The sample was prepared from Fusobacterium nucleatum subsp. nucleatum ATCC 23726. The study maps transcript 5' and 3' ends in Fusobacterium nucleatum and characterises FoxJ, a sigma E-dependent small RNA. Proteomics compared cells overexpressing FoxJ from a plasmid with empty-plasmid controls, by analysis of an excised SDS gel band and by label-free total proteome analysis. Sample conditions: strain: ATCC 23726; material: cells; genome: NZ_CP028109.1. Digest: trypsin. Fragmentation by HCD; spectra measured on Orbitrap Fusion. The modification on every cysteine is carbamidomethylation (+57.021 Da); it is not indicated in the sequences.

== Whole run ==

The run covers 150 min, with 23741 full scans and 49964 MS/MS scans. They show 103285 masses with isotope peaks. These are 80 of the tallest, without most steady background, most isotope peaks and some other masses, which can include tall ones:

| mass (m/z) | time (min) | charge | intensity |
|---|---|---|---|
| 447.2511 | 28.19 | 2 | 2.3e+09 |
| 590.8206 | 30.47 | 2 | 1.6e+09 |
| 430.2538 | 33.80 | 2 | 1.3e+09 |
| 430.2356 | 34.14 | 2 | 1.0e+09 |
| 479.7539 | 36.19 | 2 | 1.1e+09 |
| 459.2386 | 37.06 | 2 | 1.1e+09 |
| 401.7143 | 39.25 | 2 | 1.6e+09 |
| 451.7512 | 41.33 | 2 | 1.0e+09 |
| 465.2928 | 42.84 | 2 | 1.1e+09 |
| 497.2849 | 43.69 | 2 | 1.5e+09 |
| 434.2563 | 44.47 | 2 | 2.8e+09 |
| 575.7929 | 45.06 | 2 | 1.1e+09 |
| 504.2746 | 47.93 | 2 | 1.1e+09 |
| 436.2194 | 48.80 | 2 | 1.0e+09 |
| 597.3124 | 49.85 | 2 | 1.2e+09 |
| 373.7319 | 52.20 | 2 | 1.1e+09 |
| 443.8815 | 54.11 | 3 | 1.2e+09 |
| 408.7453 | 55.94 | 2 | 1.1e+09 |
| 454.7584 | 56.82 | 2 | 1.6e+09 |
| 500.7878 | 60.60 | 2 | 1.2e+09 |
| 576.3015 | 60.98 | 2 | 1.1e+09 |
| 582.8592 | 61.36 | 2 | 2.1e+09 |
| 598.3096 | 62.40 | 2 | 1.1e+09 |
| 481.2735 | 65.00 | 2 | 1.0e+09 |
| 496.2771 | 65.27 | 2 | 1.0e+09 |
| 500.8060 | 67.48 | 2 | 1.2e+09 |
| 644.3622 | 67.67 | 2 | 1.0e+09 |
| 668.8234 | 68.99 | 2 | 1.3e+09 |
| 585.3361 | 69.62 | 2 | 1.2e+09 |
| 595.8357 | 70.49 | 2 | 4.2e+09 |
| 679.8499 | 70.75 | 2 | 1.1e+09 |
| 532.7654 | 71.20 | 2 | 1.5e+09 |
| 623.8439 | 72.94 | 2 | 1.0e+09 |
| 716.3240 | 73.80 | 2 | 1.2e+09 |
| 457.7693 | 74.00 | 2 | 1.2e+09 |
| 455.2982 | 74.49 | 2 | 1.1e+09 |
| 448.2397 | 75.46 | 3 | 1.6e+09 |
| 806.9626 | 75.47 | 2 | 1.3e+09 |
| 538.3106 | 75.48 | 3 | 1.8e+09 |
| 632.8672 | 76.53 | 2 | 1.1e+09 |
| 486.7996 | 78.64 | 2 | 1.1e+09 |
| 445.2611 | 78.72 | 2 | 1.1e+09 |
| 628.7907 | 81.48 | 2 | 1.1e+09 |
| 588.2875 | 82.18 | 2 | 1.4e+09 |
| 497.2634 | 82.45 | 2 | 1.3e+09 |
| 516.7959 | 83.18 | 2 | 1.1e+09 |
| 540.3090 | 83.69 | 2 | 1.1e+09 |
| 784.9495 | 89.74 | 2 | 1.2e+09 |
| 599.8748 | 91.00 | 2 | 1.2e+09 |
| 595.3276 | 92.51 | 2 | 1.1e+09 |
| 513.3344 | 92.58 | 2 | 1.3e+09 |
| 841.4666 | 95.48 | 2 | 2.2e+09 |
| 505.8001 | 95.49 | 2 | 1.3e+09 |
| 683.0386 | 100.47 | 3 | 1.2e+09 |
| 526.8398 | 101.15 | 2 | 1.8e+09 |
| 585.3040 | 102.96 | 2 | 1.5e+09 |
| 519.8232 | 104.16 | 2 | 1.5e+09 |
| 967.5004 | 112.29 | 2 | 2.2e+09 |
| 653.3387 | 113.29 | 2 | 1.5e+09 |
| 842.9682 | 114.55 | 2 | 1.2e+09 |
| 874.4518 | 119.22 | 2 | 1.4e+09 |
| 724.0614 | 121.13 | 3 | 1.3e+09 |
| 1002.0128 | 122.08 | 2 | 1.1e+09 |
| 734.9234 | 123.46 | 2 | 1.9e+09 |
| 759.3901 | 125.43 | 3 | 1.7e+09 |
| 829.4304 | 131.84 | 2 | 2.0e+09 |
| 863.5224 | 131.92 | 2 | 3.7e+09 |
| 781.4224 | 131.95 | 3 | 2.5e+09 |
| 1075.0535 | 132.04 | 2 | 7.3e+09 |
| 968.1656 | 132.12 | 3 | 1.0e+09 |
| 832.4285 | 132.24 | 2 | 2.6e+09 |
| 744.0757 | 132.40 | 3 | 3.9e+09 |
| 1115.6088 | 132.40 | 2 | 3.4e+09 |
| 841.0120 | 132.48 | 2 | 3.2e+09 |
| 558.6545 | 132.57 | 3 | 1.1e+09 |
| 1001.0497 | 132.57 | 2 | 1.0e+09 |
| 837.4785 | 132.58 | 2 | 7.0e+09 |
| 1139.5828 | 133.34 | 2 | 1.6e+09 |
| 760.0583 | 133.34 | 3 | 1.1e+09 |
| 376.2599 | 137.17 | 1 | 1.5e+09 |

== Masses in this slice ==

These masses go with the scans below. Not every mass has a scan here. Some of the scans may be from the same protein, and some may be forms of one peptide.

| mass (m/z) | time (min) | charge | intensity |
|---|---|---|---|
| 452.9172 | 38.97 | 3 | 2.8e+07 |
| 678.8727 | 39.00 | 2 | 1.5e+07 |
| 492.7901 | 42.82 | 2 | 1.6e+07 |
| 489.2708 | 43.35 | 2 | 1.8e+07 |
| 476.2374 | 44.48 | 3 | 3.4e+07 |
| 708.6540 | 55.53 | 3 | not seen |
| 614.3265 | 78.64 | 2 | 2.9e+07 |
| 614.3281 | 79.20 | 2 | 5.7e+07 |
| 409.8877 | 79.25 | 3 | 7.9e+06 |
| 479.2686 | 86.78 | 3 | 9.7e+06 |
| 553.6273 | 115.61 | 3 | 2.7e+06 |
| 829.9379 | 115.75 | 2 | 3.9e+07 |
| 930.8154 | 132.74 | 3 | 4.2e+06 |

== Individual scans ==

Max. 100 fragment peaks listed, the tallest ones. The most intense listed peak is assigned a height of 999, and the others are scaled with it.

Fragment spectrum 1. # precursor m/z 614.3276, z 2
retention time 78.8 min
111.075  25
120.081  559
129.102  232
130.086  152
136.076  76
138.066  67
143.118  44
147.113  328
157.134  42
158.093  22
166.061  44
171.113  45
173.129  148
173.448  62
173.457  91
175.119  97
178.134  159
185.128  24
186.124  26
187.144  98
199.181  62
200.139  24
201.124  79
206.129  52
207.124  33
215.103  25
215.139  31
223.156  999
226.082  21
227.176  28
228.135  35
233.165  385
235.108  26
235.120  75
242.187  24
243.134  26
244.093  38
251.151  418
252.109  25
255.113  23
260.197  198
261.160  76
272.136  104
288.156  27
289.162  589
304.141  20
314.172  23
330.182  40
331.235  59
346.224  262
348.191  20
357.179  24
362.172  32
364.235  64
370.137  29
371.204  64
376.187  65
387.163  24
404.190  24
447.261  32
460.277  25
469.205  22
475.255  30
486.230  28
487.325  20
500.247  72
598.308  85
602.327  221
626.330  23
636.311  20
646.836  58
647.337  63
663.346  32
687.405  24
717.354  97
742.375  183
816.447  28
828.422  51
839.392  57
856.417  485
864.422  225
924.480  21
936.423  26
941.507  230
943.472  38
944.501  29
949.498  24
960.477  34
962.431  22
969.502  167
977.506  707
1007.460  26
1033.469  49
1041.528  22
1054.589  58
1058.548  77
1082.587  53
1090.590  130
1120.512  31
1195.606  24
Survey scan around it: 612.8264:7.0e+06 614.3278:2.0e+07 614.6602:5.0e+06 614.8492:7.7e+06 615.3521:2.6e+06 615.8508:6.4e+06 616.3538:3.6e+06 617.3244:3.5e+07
Ranked matches: {"HILFDVVDNR": "almost certain"}
Protein: Protein translocase subunit SecA (secA, Q8RI93)
Explained peaks: 120.08 -> immonium F; 158.09 -> y1-NH3; 175.12 -> y1; 199.18 -> internal IL-CO; 215.10 -> internal DV; 223.16 -> a2; 227.18 -> internal IL; 251.15 -> b2; 272.14 -> y2-NH3; 289.16 -> y2; 314.17 -> internal DVV; 346.22 -> b3-H2O; 362.17 -> internal FDV; 364.24 -> b3; 376.19 -> internal LFD; 387.16 -> y3-NH3; 404.19 -> y3; 475.26 -> internal LFDV; 486.23 -> y4-NH3; 602.33 -> y5; 626.33 -> b5; 717.35 -> y6; 864.42 -> y7; 960.48 -> y8-NH3; 977.51 -> y8; 1090.59 -> y9
Looks chimeric with: LFSISPHNQENLEAIK (3+, m/z 613.99): 147.11 -> y1; 260.20 -> y2; 261.16 -> b2; 331.24 -> y3; 348.19 -> b3; 460.28 -> y4; 687.41 -> y6; 816.45 -> y7; 944.50 -> y8; 1058.55 -> y9; 1195.61 -> y10

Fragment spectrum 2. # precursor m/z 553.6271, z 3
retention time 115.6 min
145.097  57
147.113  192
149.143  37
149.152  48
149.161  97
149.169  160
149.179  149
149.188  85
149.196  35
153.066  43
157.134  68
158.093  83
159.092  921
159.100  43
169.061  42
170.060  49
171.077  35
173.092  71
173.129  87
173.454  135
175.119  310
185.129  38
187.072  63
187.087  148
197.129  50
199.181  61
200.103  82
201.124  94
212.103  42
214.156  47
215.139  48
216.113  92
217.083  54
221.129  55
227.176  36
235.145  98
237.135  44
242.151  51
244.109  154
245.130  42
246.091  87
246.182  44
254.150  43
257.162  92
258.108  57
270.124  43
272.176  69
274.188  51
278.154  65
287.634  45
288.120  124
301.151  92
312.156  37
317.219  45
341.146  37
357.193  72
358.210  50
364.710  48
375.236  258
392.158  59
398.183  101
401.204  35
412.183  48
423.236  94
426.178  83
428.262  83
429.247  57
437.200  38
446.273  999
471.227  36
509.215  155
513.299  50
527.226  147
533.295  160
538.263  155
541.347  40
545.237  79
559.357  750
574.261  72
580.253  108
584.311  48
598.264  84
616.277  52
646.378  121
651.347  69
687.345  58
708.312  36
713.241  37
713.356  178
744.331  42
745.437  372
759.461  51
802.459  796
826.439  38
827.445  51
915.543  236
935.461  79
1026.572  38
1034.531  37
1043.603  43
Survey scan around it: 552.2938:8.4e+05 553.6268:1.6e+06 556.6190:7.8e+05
Ranked matches: {"EGAWTAQLGWIATVR": "almost certain"}
Protein: Pyridoxamine 5'-phosphate oxidase family protein (pdxH2, D5RCF9)
Explained peaks: 145.10 -> internal TA-CO; 157.13 -> internal IA-CO; 158.09 -> y1-NH3; 159.09 -> immonium W; 169.06 -> b2-H2O; 173.09 -> internal TA; 173.13 -> internal TV-CO; 175.12 -> y1; 185.13 -> internal IA; 187.07 -> b2; 200.10 -> internal AQ; 201.12 -> internal TV; 214.16 -> internal QL-CO; 216.11 -> internal GW-CO; 242.15 -> internal QL; 244.11 -> internal GW; 257.16 -> y2-NH3; 258.11 -> b3; 274.19 -> y2; 301.15 -> internal TAQ; 357.19 -> internal LGW; 358.21 -> y3-NH3; 364.71 -> y6-NH3++; 375.24 -> y3; 426.18 -> b4-H2O; 428.26 -> y4-H2O; 429.25 -> y4-NH3; 446.27 -> y4; 513.30 -> y9-H2O++; 527.23 -> b5-H2O; 541.35 -> y5-H2O; 545.24 -> b5; 559.36 -> y5; 598.26 -> b6-H2O; 616.28 -> b6; 744.33 -> b7; 745.44 -> y6; 802.46 -> y7; 915.54 -> y8; 1026.57 -> y9-NH3; 1043.60 -> y9

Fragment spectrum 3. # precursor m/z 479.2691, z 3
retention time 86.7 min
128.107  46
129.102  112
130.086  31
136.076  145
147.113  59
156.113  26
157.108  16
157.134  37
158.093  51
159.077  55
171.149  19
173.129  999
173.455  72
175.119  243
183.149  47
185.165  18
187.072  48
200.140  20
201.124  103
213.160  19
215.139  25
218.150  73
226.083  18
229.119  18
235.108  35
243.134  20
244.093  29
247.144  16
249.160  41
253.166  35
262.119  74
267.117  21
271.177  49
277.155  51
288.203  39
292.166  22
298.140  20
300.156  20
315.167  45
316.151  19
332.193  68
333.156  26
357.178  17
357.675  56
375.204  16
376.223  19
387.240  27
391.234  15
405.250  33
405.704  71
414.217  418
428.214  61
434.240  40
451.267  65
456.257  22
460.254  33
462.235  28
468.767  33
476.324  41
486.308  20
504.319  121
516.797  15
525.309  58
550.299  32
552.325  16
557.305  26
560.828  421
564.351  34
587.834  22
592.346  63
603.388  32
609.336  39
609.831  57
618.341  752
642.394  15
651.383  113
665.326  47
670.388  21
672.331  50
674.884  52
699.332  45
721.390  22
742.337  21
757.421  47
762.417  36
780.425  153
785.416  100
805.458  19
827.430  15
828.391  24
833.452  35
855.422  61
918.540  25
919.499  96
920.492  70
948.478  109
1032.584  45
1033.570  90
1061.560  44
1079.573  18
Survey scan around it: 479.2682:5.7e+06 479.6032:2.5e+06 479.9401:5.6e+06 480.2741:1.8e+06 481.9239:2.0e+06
Ranked matches: {"SLDALRESIYLR": "almost certain"}
Protein: Protein translocase subunit SecA (secA, Q8RI93)
Explained peaks: 136.08 -> immonium Y; 157.11 -> y1-H2O; 158.09 -> y1-NH3; 159.08 -> internal DA-CO; 173.13 -> a2; 175.12 -> y1; 187.07 -> internal DA; 201.12 -> b2; 229.12 -> internal LD; 249.16 -> internal IY-CO; 271.18 -> y2-NH3; 277.16 -> internal IY; 288.20 -> y2; 298.14 -> b3-H2O; 300.16 -> internal LDA; 316.15 -> b3; 428.21 -> b8-NH3++; 434.24 -> y3-NH3; 451.27 -> y3; 456.26 -> internal DALR; 460.25 -> y7-NH3++; 468.77 -> y7++; 516.80 -> y8-NH3++; 525.31 -> y8++; 560.83 -> y9++; 564.35 -> y4; 609.34 -> y10-H2O++; 609.83 -> y10-NH3++; 618.34 -> y10++; 651.38 -> y5; 674.88 -> y11++; 757.42 -> a7; 762.42 -> y6-H2O; 780.43 -> y6; 785.42 -> b7; 855.42 -> b8-NH3; 919.50 -> y7-NH3; 1032.58 -> y8-NH3
Looks chimeric with: KYLVVNEIFNAK (3+, m/z 479.94): 147.11 -> y1; 218.15 -> y2; 292.17 -> b2; 332.19 -> y3; 405.25 -> b3; 504.32 -> b4; 592.35 -> y5; 603.39 -> b5; 721.39 -> y6; 1033.57 -> y9

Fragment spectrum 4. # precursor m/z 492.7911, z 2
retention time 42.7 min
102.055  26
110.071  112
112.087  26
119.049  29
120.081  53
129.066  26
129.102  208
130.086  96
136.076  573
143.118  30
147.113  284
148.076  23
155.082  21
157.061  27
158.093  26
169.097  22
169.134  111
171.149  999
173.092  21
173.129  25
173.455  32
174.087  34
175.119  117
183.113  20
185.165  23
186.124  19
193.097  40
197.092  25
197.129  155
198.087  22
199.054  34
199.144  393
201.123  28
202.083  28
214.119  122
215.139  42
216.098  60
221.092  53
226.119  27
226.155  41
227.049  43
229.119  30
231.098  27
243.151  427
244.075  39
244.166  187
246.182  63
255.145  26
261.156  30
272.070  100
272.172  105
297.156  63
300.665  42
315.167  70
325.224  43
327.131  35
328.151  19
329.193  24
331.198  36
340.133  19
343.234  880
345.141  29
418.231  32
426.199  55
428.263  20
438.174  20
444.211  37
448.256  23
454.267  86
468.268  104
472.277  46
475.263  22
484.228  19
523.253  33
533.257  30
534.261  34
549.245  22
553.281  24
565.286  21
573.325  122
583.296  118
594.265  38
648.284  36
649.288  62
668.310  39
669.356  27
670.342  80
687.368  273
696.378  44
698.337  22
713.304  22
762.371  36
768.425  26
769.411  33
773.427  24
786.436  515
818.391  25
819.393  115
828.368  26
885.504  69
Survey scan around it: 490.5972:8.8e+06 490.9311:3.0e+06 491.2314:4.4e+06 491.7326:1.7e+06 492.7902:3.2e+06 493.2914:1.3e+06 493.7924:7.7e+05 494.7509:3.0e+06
Ranked matches: {"VVVNTEPVK": "almost certain"}
Protein: Protein translocase subunit SecA (secA, Q8RI93)
Explained peaks: 102.06 -> immonium E; 129.10 -> y1-H2O; 130.09 -> y1-NH3; 147.11 -> y1; 169.13 -> internal PV-CO; 171.15 -> a2; 186.12 -> internal VN-CO; 197.13 -> internal PV; 198.09 -> internal NT-H2O; 199.14 -> b2; 214.12 -> internal VN; 216.10 -> internal NT; 231.10 -> internal TE; 246.18 -> y2; 297.16 -> internal VNT-H2O; 315.17 -> internal VNT; 325.22 -> y3-H2O; 327.13 -> internal NTE-H2O; 328.15 -> internal TEP; 343.23 -> y3; 345.14 -> internal NTE; 444.21 -> internal VNTE; 454.27 -> y4-H2O; 472.28 -> y4; 573.33 -> y5; 669.36 -> y6-H2O; 670.34 -> y6-NH3; 687.37 -> y6; 768.43 -> y7-H2O; 769.41 -> y7-NH3; 786.44 -> y7; 885.50 -> y8
Looks chimeric with: YGLDDSSPK (2+, m/z 491.23): 221.09 -> b2; 244.17 -> y2; 331.20 -> y3; 418.23 -> y4; 533.26 -> y5; 648.28 -> y6; 818.39 -> y8

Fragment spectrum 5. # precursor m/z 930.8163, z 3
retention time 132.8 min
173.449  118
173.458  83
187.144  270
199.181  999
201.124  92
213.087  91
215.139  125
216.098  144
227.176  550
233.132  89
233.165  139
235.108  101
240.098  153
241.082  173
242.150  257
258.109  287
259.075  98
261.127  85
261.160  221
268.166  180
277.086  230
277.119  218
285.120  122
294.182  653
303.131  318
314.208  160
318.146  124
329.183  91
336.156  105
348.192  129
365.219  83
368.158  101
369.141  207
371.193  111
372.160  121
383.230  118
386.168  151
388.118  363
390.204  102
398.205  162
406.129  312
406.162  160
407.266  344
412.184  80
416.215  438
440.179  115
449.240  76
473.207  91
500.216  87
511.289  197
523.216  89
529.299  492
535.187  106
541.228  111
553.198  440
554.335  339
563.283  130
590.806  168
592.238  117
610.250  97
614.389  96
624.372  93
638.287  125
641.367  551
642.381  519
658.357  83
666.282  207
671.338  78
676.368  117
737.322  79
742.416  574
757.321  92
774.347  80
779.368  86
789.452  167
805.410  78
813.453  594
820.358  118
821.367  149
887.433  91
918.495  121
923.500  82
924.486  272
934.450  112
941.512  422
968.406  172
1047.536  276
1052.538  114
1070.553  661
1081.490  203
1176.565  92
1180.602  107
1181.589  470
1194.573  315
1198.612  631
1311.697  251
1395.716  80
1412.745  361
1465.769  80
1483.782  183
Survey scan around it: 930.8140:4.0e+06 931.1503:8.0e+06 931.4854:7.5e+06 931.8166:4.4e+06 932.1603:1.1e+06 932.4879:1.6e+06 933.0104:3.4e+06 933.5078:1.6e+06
Ranked matches: {"LISSQIFEEM[Oxidation]IATIQEQATSFLFK": "almost certain"}
Protein: Protein translocase subunit SecA (secA, Q8RI93)
Explained peaks: 187.14 -> internal TI-CO; 199.18 -> a2; 201.12 -> internal IS; 215.14 -> internal TI; 216.10 -> internal SQ; 227.18 -> b2; 233.13 -> internal M[Oxidation]I-CO; 233.17 -> internal IF-CO; 235.11 -> internal SF; 240.10 -> internal QE-H2O; 242.15 -> internal QI; 258.11 -> internal QE; 259.08 -> internal EM[Oxidation]-H2O; 261.13 -> internal M[Oxidation]I; 261.16 -> internal IF; 277.09 -> internal EM[Oxidation]; 277.12 -> internal FE; 285.12 -> internal SSQ-H2O; 294.18 -> y2; 303.13 -> internal SSQ; 314.21 -> b3; 318.15 -> internal TSF-H2O; 329.18 -> internal SQI; 336.16 -> internal TSF; 348.19 -> internal SFL; 368.16 -> internal QEQ-H2O; 371.19 -> internal IQE; 383.23 -> b4-H2O; 386.17 -> internal QEQ; 388.12 -> internal EEM[Oxidation]-H2O; 390.20 -> internal IFE; 406.13 -> internal EEM[Oxidation]; 406.16 -> internal FEE; 407.27 -> y3; 416.22 -> internal ISSQ; 449.24 -> internal TSFL; 511.29 -> b5-H2O; 529.30 -> b5; 553.20 -> internal FEEM[Oxidation]; 554.34 -> y4; 590.81 -> y10-H2O++; 614.39 -> a6; 624.37 -> b6-H2O; 641.37 -> y5; 642.38 -> b6; 742.42 -> y6; 789.45 -> b7; 813.45 -> y7; 918.50 -> b8; 923.50 -> y8-H2O; 924.49 -> y8-NH3; 941.51 -> y8; 1047.54 -> b9; 1052.54 -> y9-H2O; 1070.55 -> y9; 1176.57 -> b10-H2O; 1180.60 -> y10-H2O; 1181.59 -> y10-NH3; 1194.57 -> b10; 1198.61 -> y10; 1311.70 -> y11; 1395.72 -> y12-NH3; 1412.75 -> y12; 1465.77 -> y13-H2O; 1483.78 -> y13

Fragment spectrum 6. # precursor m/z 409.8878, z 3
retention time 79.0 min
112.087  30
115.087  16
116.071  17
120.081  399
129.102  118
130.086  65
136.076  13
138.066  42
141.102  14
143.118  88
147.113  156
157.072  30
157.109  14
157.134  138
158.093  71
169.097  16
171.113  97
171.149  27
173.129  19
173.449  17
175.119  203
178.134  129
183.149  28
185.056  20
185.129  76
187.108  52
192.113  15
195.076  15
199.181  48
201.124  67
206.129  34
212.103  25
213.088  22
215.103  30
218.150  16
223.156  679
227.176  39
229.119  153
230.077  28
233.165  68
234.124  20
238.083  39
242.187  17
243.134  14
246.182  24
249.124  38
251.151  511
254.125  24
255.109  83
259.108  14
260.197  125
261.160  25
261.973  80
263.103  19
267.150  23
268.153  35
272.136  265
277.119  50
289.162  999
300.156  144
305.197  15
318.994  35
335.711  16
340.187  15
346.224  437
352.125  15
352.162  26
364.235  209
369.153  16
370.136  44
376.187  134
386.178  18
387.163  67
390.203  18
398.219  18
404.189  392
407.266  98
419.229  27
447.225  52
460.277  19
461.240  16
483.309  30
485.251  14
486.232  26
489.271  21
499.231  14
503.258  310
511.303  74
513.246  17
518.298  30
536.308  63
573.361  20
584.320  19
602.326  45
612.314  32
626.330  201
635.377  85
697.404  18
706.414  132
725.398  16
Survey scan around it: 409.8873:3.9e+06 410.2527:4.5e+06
Same neutral mass as scan 1, at another charge and at about the same time. Shared peaks include scan 1's b2, b3, b5, y1, y2, y3 and y5.
Ranked matches: {"HILFDVVDNR": "almost certain"}
Protein: Protein translocase subunit SecA (secA, Q8RI93)
Explained peaks: 112.09 -> immonium R-NH3; 120.08 -> immonium F; 157.11 -> y1-H2O; 158.09 -> y1-NH3; 175.12 -> y1; 187.11 -> internal DV-CO; 199.18 -> internal IL-CO; 215.10 -> internal DV; 223.16 -> a2; 227.18 -> internal IL; 230.08 -> internal DN; 233.17 -> internal LF-CO; 251.15 -> b2; 261.16 -> internal LF; 263.10 -> internal FD; 272.14 -> y2-NH3; 289.16 -> y2; 346.22 -> b3-H2O; 364.24 -> b3; 376.19 -> internal LFD; 386.18 -> y3-H2O; 387.16 -> y3-NH3; 404.19 -> y3; 461.24 -> internal FDVV; 483.31 -> a4; 485.25 -> y4-H2O; 486.23 -> y4-NH3; 489.27 -> internal ILFD; 503.26 -> y4; 511.30 -> b4; 584.32 -> y5-H2O; 602.33 -> y5; 626.33 -> b5; 697.40 -> a6; 725.40 -> b6
Looks chimeric with: IAVEFLK (2+, m/z 410.25): 147.11 -> y1; 185.13 -> b2; 260.20 -> y2; 407.27 -> y3; 536.31 -> y4; 635.38 -> y5; 706.41 -> y6

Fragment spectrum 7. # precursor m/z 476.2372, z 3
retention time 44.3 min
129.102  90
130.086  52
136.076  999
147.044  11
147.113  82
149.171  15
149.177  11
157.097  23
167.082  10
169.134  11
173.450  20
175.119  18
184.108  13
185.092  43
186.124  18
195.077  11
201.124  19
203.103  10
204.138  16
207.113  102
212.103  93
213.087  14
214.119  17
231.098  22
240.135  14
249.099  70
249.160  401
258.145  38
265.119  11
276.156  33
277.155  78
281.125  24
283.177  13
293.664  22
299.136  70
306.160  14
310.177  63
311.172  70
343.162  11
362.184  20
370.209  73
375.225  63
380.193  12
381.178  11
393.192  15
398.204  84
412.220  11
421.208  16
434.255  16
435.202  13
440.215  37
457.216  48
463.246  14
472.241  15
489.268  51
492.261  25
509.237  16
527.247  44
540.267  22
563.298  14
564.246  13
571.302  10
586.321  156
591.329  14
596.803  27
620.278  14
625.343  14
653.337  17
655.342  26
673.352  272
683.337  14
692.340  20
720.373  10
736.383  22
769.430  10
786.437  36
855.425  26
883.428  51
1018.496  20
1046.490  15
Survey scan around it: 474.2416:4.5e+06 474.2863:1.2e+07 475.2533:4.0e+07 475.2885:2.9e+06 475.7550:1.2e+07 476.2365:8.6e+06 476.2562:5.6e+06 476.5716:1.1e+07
Ranked matches: {"AYGQRDPVTEYK": "highly likely"}
Protein: Protein translocase subunit SecA (secA, Q8RI93)
Explained peaks: 129.10 -> y1-H2O; 130.09 -> y1-NH3; 136.08 -> immonium Y; 147.11 -> y1; 207.11 -> a2; 310.18 -> y2; 398.20 -> y10+++; 421.21 -> y3-H2O; 457.22 -> internal GQRD; 540.27 -> y4; 596.80 -> y10++; 736.38 -> y6
Looks chimeric with: YLSPNVEK (2+, m/z 475.25): 276.16 -> y2; 277.16 -> b2; 375.23 -> y3; 489.27 -> y4; 586.32 -> y5; 673.35 -> y6; 786.44 -> y7

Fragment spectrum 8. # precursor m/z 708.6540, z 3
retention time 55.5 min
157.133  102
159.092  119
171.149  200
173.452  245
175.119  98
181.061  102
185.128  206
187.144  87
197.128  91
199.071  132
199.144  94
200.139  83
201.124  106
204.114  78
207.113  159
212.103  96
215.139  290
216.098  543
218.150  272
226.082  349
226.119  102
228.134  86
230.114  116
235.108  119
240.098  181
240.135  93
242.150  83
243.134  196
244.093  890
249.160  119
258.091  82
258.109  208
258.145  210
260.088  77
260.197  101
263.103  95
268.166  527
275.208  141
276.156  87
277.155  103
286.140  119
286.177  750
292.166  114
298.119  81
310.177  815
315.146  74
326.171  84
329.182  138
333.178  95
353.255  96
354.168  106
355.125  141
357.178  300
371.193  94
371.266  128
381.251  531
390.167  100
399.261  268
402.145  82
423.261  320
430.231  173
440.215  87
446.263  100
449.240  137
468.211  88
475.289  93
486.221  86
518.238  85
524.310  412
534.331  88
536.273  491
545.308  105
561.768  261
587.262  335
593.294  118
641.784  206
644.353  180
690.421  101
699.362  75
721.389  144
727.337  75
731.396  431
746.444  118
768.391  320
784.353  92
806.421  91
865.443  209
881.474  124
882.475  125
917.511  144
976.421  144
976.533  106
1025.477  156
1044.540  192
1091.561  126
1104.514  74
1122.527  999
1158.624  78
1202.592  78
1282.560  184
Ranked matches: {"NEIEADGLCPCGSGKPYEK": "almost certain"}
Protein: Protein translocase subunit SecA (secA, Q8RI93)
Explained peaks: 216.10 -> a2; 226.08 -> b2-H2O; 244.09 -> b2; 258.15 -> y2-H2O; 276.16 -> y2; 286.14 -> internal DGL; 329.18 -> a3; 357.18 -> b3; 390.17 -> internal PYE; 402.15 -> internal PCGS; 468.21 -> b4-H2O; 486.22 -> b4; 536.27 -> y4; 561.77 -> y10++; 587.26 -> internal PCGSGK; 641.78 -> y11++; 721.39 -> y6; 784.35 -> y14++; 865.44 -> y8; 1025.48 -> y9; 1104.51 -> y10-H2O; 1122.53 -> y10; 1282.56 -> y11
Looks chimeric with: QEIYISYQDKK (2+, m/z 707.86): 258.11 -> b2; 275.21 -> y2; 371.19 -> b3; 768.39 -> y6; 881.47 -> y7; 1044.54 -> y8

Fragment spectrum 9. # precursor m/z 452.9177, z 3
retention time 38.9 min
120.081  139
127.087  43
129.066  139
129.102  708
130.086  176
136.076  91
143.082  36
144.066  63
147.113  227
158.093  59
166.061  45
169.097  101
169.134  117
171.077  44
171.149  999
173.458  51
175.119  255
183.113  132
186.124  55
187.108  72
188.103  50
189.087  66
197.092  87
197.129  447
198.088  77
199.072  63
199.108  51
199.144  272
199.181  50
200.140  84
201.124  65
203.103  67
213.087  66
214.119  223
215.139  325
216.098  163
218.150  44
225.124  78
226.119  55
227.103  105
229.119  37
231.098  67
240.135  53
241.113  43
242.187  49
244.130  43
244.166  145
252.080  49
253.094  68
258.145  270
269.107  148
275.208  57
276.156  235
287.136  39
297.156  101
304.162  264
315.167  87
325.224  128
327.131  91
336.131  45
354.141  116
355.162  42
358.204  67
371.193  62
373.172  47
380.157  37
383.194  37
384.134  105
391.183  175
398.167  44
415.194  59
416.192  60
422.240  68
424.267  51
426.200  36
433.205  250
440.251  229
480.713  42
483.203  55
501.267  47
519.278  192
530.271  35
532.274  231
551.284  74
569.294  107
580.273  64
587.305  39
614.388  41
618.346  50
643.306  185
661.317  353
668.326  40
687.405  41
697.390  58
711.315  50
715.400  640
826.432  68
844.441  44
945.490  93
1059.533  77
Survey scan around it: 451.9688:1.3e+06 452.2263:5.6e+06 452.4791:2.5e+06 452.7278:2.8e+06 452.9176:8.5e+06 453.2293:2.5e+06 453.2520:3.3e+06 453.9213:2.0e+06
Compared with scan 4, this peptide measures about 372.16 Da heavier. Recurring here: scan 4's b2 and y1. Shifted by that mass: scan 4's y2 to 618.35 (y5 here), y3 to 715.40 (y6 here), y4 to 844.44 (y7 here), y5 to 945.49 (y8 here), y6 to 1059.53 (y9 here).
Ranked matches: {"VVVNTEPVKDEK": "almost certain"}
Protein: Protein translocase subunit SecA (secA, Q8RI93)
Explained peaks: 129.10 -> y1-H2O; 130.09 -> y1-NH3; 147.11 -> y1; 171.15 -> a2; 199.14 -> b2; 258.15 -> y2-H2O; 276.16 -> y2; 297.16 -> internal VNT-H2O; 315.17 -> internal VNT; 325.22 -> internal PVK; 358.20 -> y6++; 373.17 -> y3-H2O; 391.18 -> y3; 440.25 -> internal PVKD; 501.27 -> y4-H2O; 519.28 -> y4; 530.27 -> y9++; 569.29 -> internal PVKDE; 618.35 -> y5; 697.39 -> y6-H2O; 715.40 -> y6; 826.43 -> y7-H2O; 844.44 -> y7; 945.49 -> y8; 1059.53 -> y9

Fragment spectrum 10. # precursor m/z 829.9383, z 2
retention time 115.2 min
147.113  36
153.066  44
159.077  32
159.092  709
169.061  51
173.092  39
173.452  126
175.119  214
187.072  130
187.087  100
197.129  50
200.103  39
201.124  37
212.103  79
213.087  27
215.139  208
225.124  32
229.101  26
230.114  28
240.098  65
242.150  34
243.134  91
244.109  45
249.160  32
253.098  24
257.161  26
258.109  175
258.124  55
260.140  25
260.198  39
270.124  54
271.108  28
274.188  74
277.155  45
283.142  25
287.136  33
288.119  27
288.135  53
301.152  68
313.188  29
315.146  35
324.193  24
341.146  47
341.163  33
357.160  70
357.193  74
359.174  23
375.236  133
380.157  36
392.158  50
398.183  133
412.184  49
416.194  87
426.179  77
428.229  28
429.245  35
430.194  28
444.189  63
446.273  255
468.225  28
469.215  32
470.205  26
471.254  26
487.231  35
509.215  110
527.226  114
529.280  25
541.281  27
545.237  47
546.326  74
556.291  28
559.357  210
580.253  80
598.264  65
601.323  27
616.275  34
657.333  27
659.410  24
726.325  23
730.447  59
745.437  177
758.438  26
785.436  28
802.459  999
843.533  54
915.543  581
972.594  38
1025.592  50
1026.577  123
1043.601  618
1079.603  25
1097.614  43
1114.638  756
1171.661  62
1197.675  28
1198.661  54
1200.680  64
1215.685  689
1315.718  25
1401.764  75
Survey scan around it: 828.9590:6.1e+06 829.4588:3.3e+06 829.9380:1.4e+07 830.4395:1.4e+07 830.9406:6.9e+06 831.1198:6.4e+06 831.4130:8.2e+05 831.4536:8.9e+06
Same neutral mass as scan 2, at another charge and at about the same time. The peaks in common include scan 2's y2, y3, y4, y5, y6, y7, y8 and y9.
Ranked matches: {"EGAWTAQLGWIATVR": "almost certain"}
Protein: Pyridoxamine 5'-phosphate oxidase family protein (pdxH2, D5RCF9)
Explained peaks: 159.08 -> a2; 159.09 -> immonium W; 169.06 -> b2-H2O; 173.09 -> internal TA; 175.12 -> y1; 187.07 -> b2; 200.10 -> internal AQ; 201.12 -> internal TV; 230.11 -> a3; 240.10 -> b3-H2O; 242.15 -> internal QL; 244.11 -> internal GW; 257.16 -> y2-NH3; 258.11 -> b3; 258.12 -> internal AW; 260.14 -> internal WT-CO; 270.12 -> internal WT-H2O; 274.19 -> y2; 283.14 -> internal TAQ-H2O; 288.14 -> internal WT; 301.15 -> internal TAQ; 313.19 -> internal AQL; 315.15 -> internal GAW; 341.16 -> internal AWT-H2O; 357.19 -> internal LGW; 359.17 -> internal AWT; 375.24 -> y3; 416.19 -> a4; 426.18 -> b4-H2O; 428.23 -> internal GWIA; 429.25 -> y4-NH3; 444.19 -> b4; 446.27 -> y4; 487.23 -> internal WTAQ; 527.23 -> b5-H2O; 545.24 -> b5; 559.36 -> y5; 598.26 -> b6-H2O; 616.28 -> b6; 726.33 -> b7-H2O; 745.44 -> y6; 785.44 -> y7-NH3; 802.46 -> y7; 915.54 -> y8; 1025.59 -> y9-H2O; 1026.58 -> y9-NH3; 1043.60 -> y9; 1097.61 -> y10-NH3; 1114.64 -> y10; 1197.68 -> y11-H2O; 1198.66 -> y11-NH3; 1215.69 -> y11; 1401.76 -> y12
Looks chimeric with: EIVDPMQIAISQAIK (2+, m/z 828.45): 147.11 -> y1; 243.13 -> b2; 260.20 -> y2; 546.33 -> y5; 659.41 -> y6; 730.45 -> y7; 843.53 -> y8

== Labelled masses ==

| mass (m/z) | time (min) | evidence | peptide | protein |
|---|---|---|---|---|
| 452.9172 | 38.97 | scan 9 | VVVNTEPVKDEK | secA |
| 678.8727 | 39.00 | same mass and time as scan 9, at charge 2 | VVVNTEPVKDEK | secA |
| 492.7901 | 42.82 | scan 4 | VVVNTEPVK | secA |
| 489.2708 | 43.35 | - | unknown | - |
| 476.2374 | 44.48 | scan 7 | AYGQRDPVTEYK | secA |
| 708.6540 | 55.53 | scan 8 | NEIEADGLCPCGSGKPYEK | secA |
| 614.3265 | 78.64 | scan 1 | HILFDVVDNR | secA |
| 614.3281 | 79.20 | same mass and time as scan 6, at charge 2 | HILFDVVDNR | secA |
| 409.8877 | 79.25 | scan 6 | HILFDVVDNR | secA |
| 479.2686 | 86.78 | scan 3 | SLDALRESIYLR | secA |
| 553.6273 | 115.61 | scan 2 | EGAWTAQLGWIATVR | pdxH2 |
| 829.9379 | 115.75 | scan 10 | EGAWTAQLGWIATVR | pdxH2 |
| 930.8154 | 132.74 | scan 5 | LISSQIFEEM[Oxidation]IATIQEQATSFLFK | secA |

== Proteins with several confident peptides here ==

- Scans 1, 3, 4, 5, 6, 7, 8 and 9: 7 peptides of Protein translocase subunit SecA (secA, Q8RI93). These scans cover residues 771-780 and 787-865 of its 869 residues.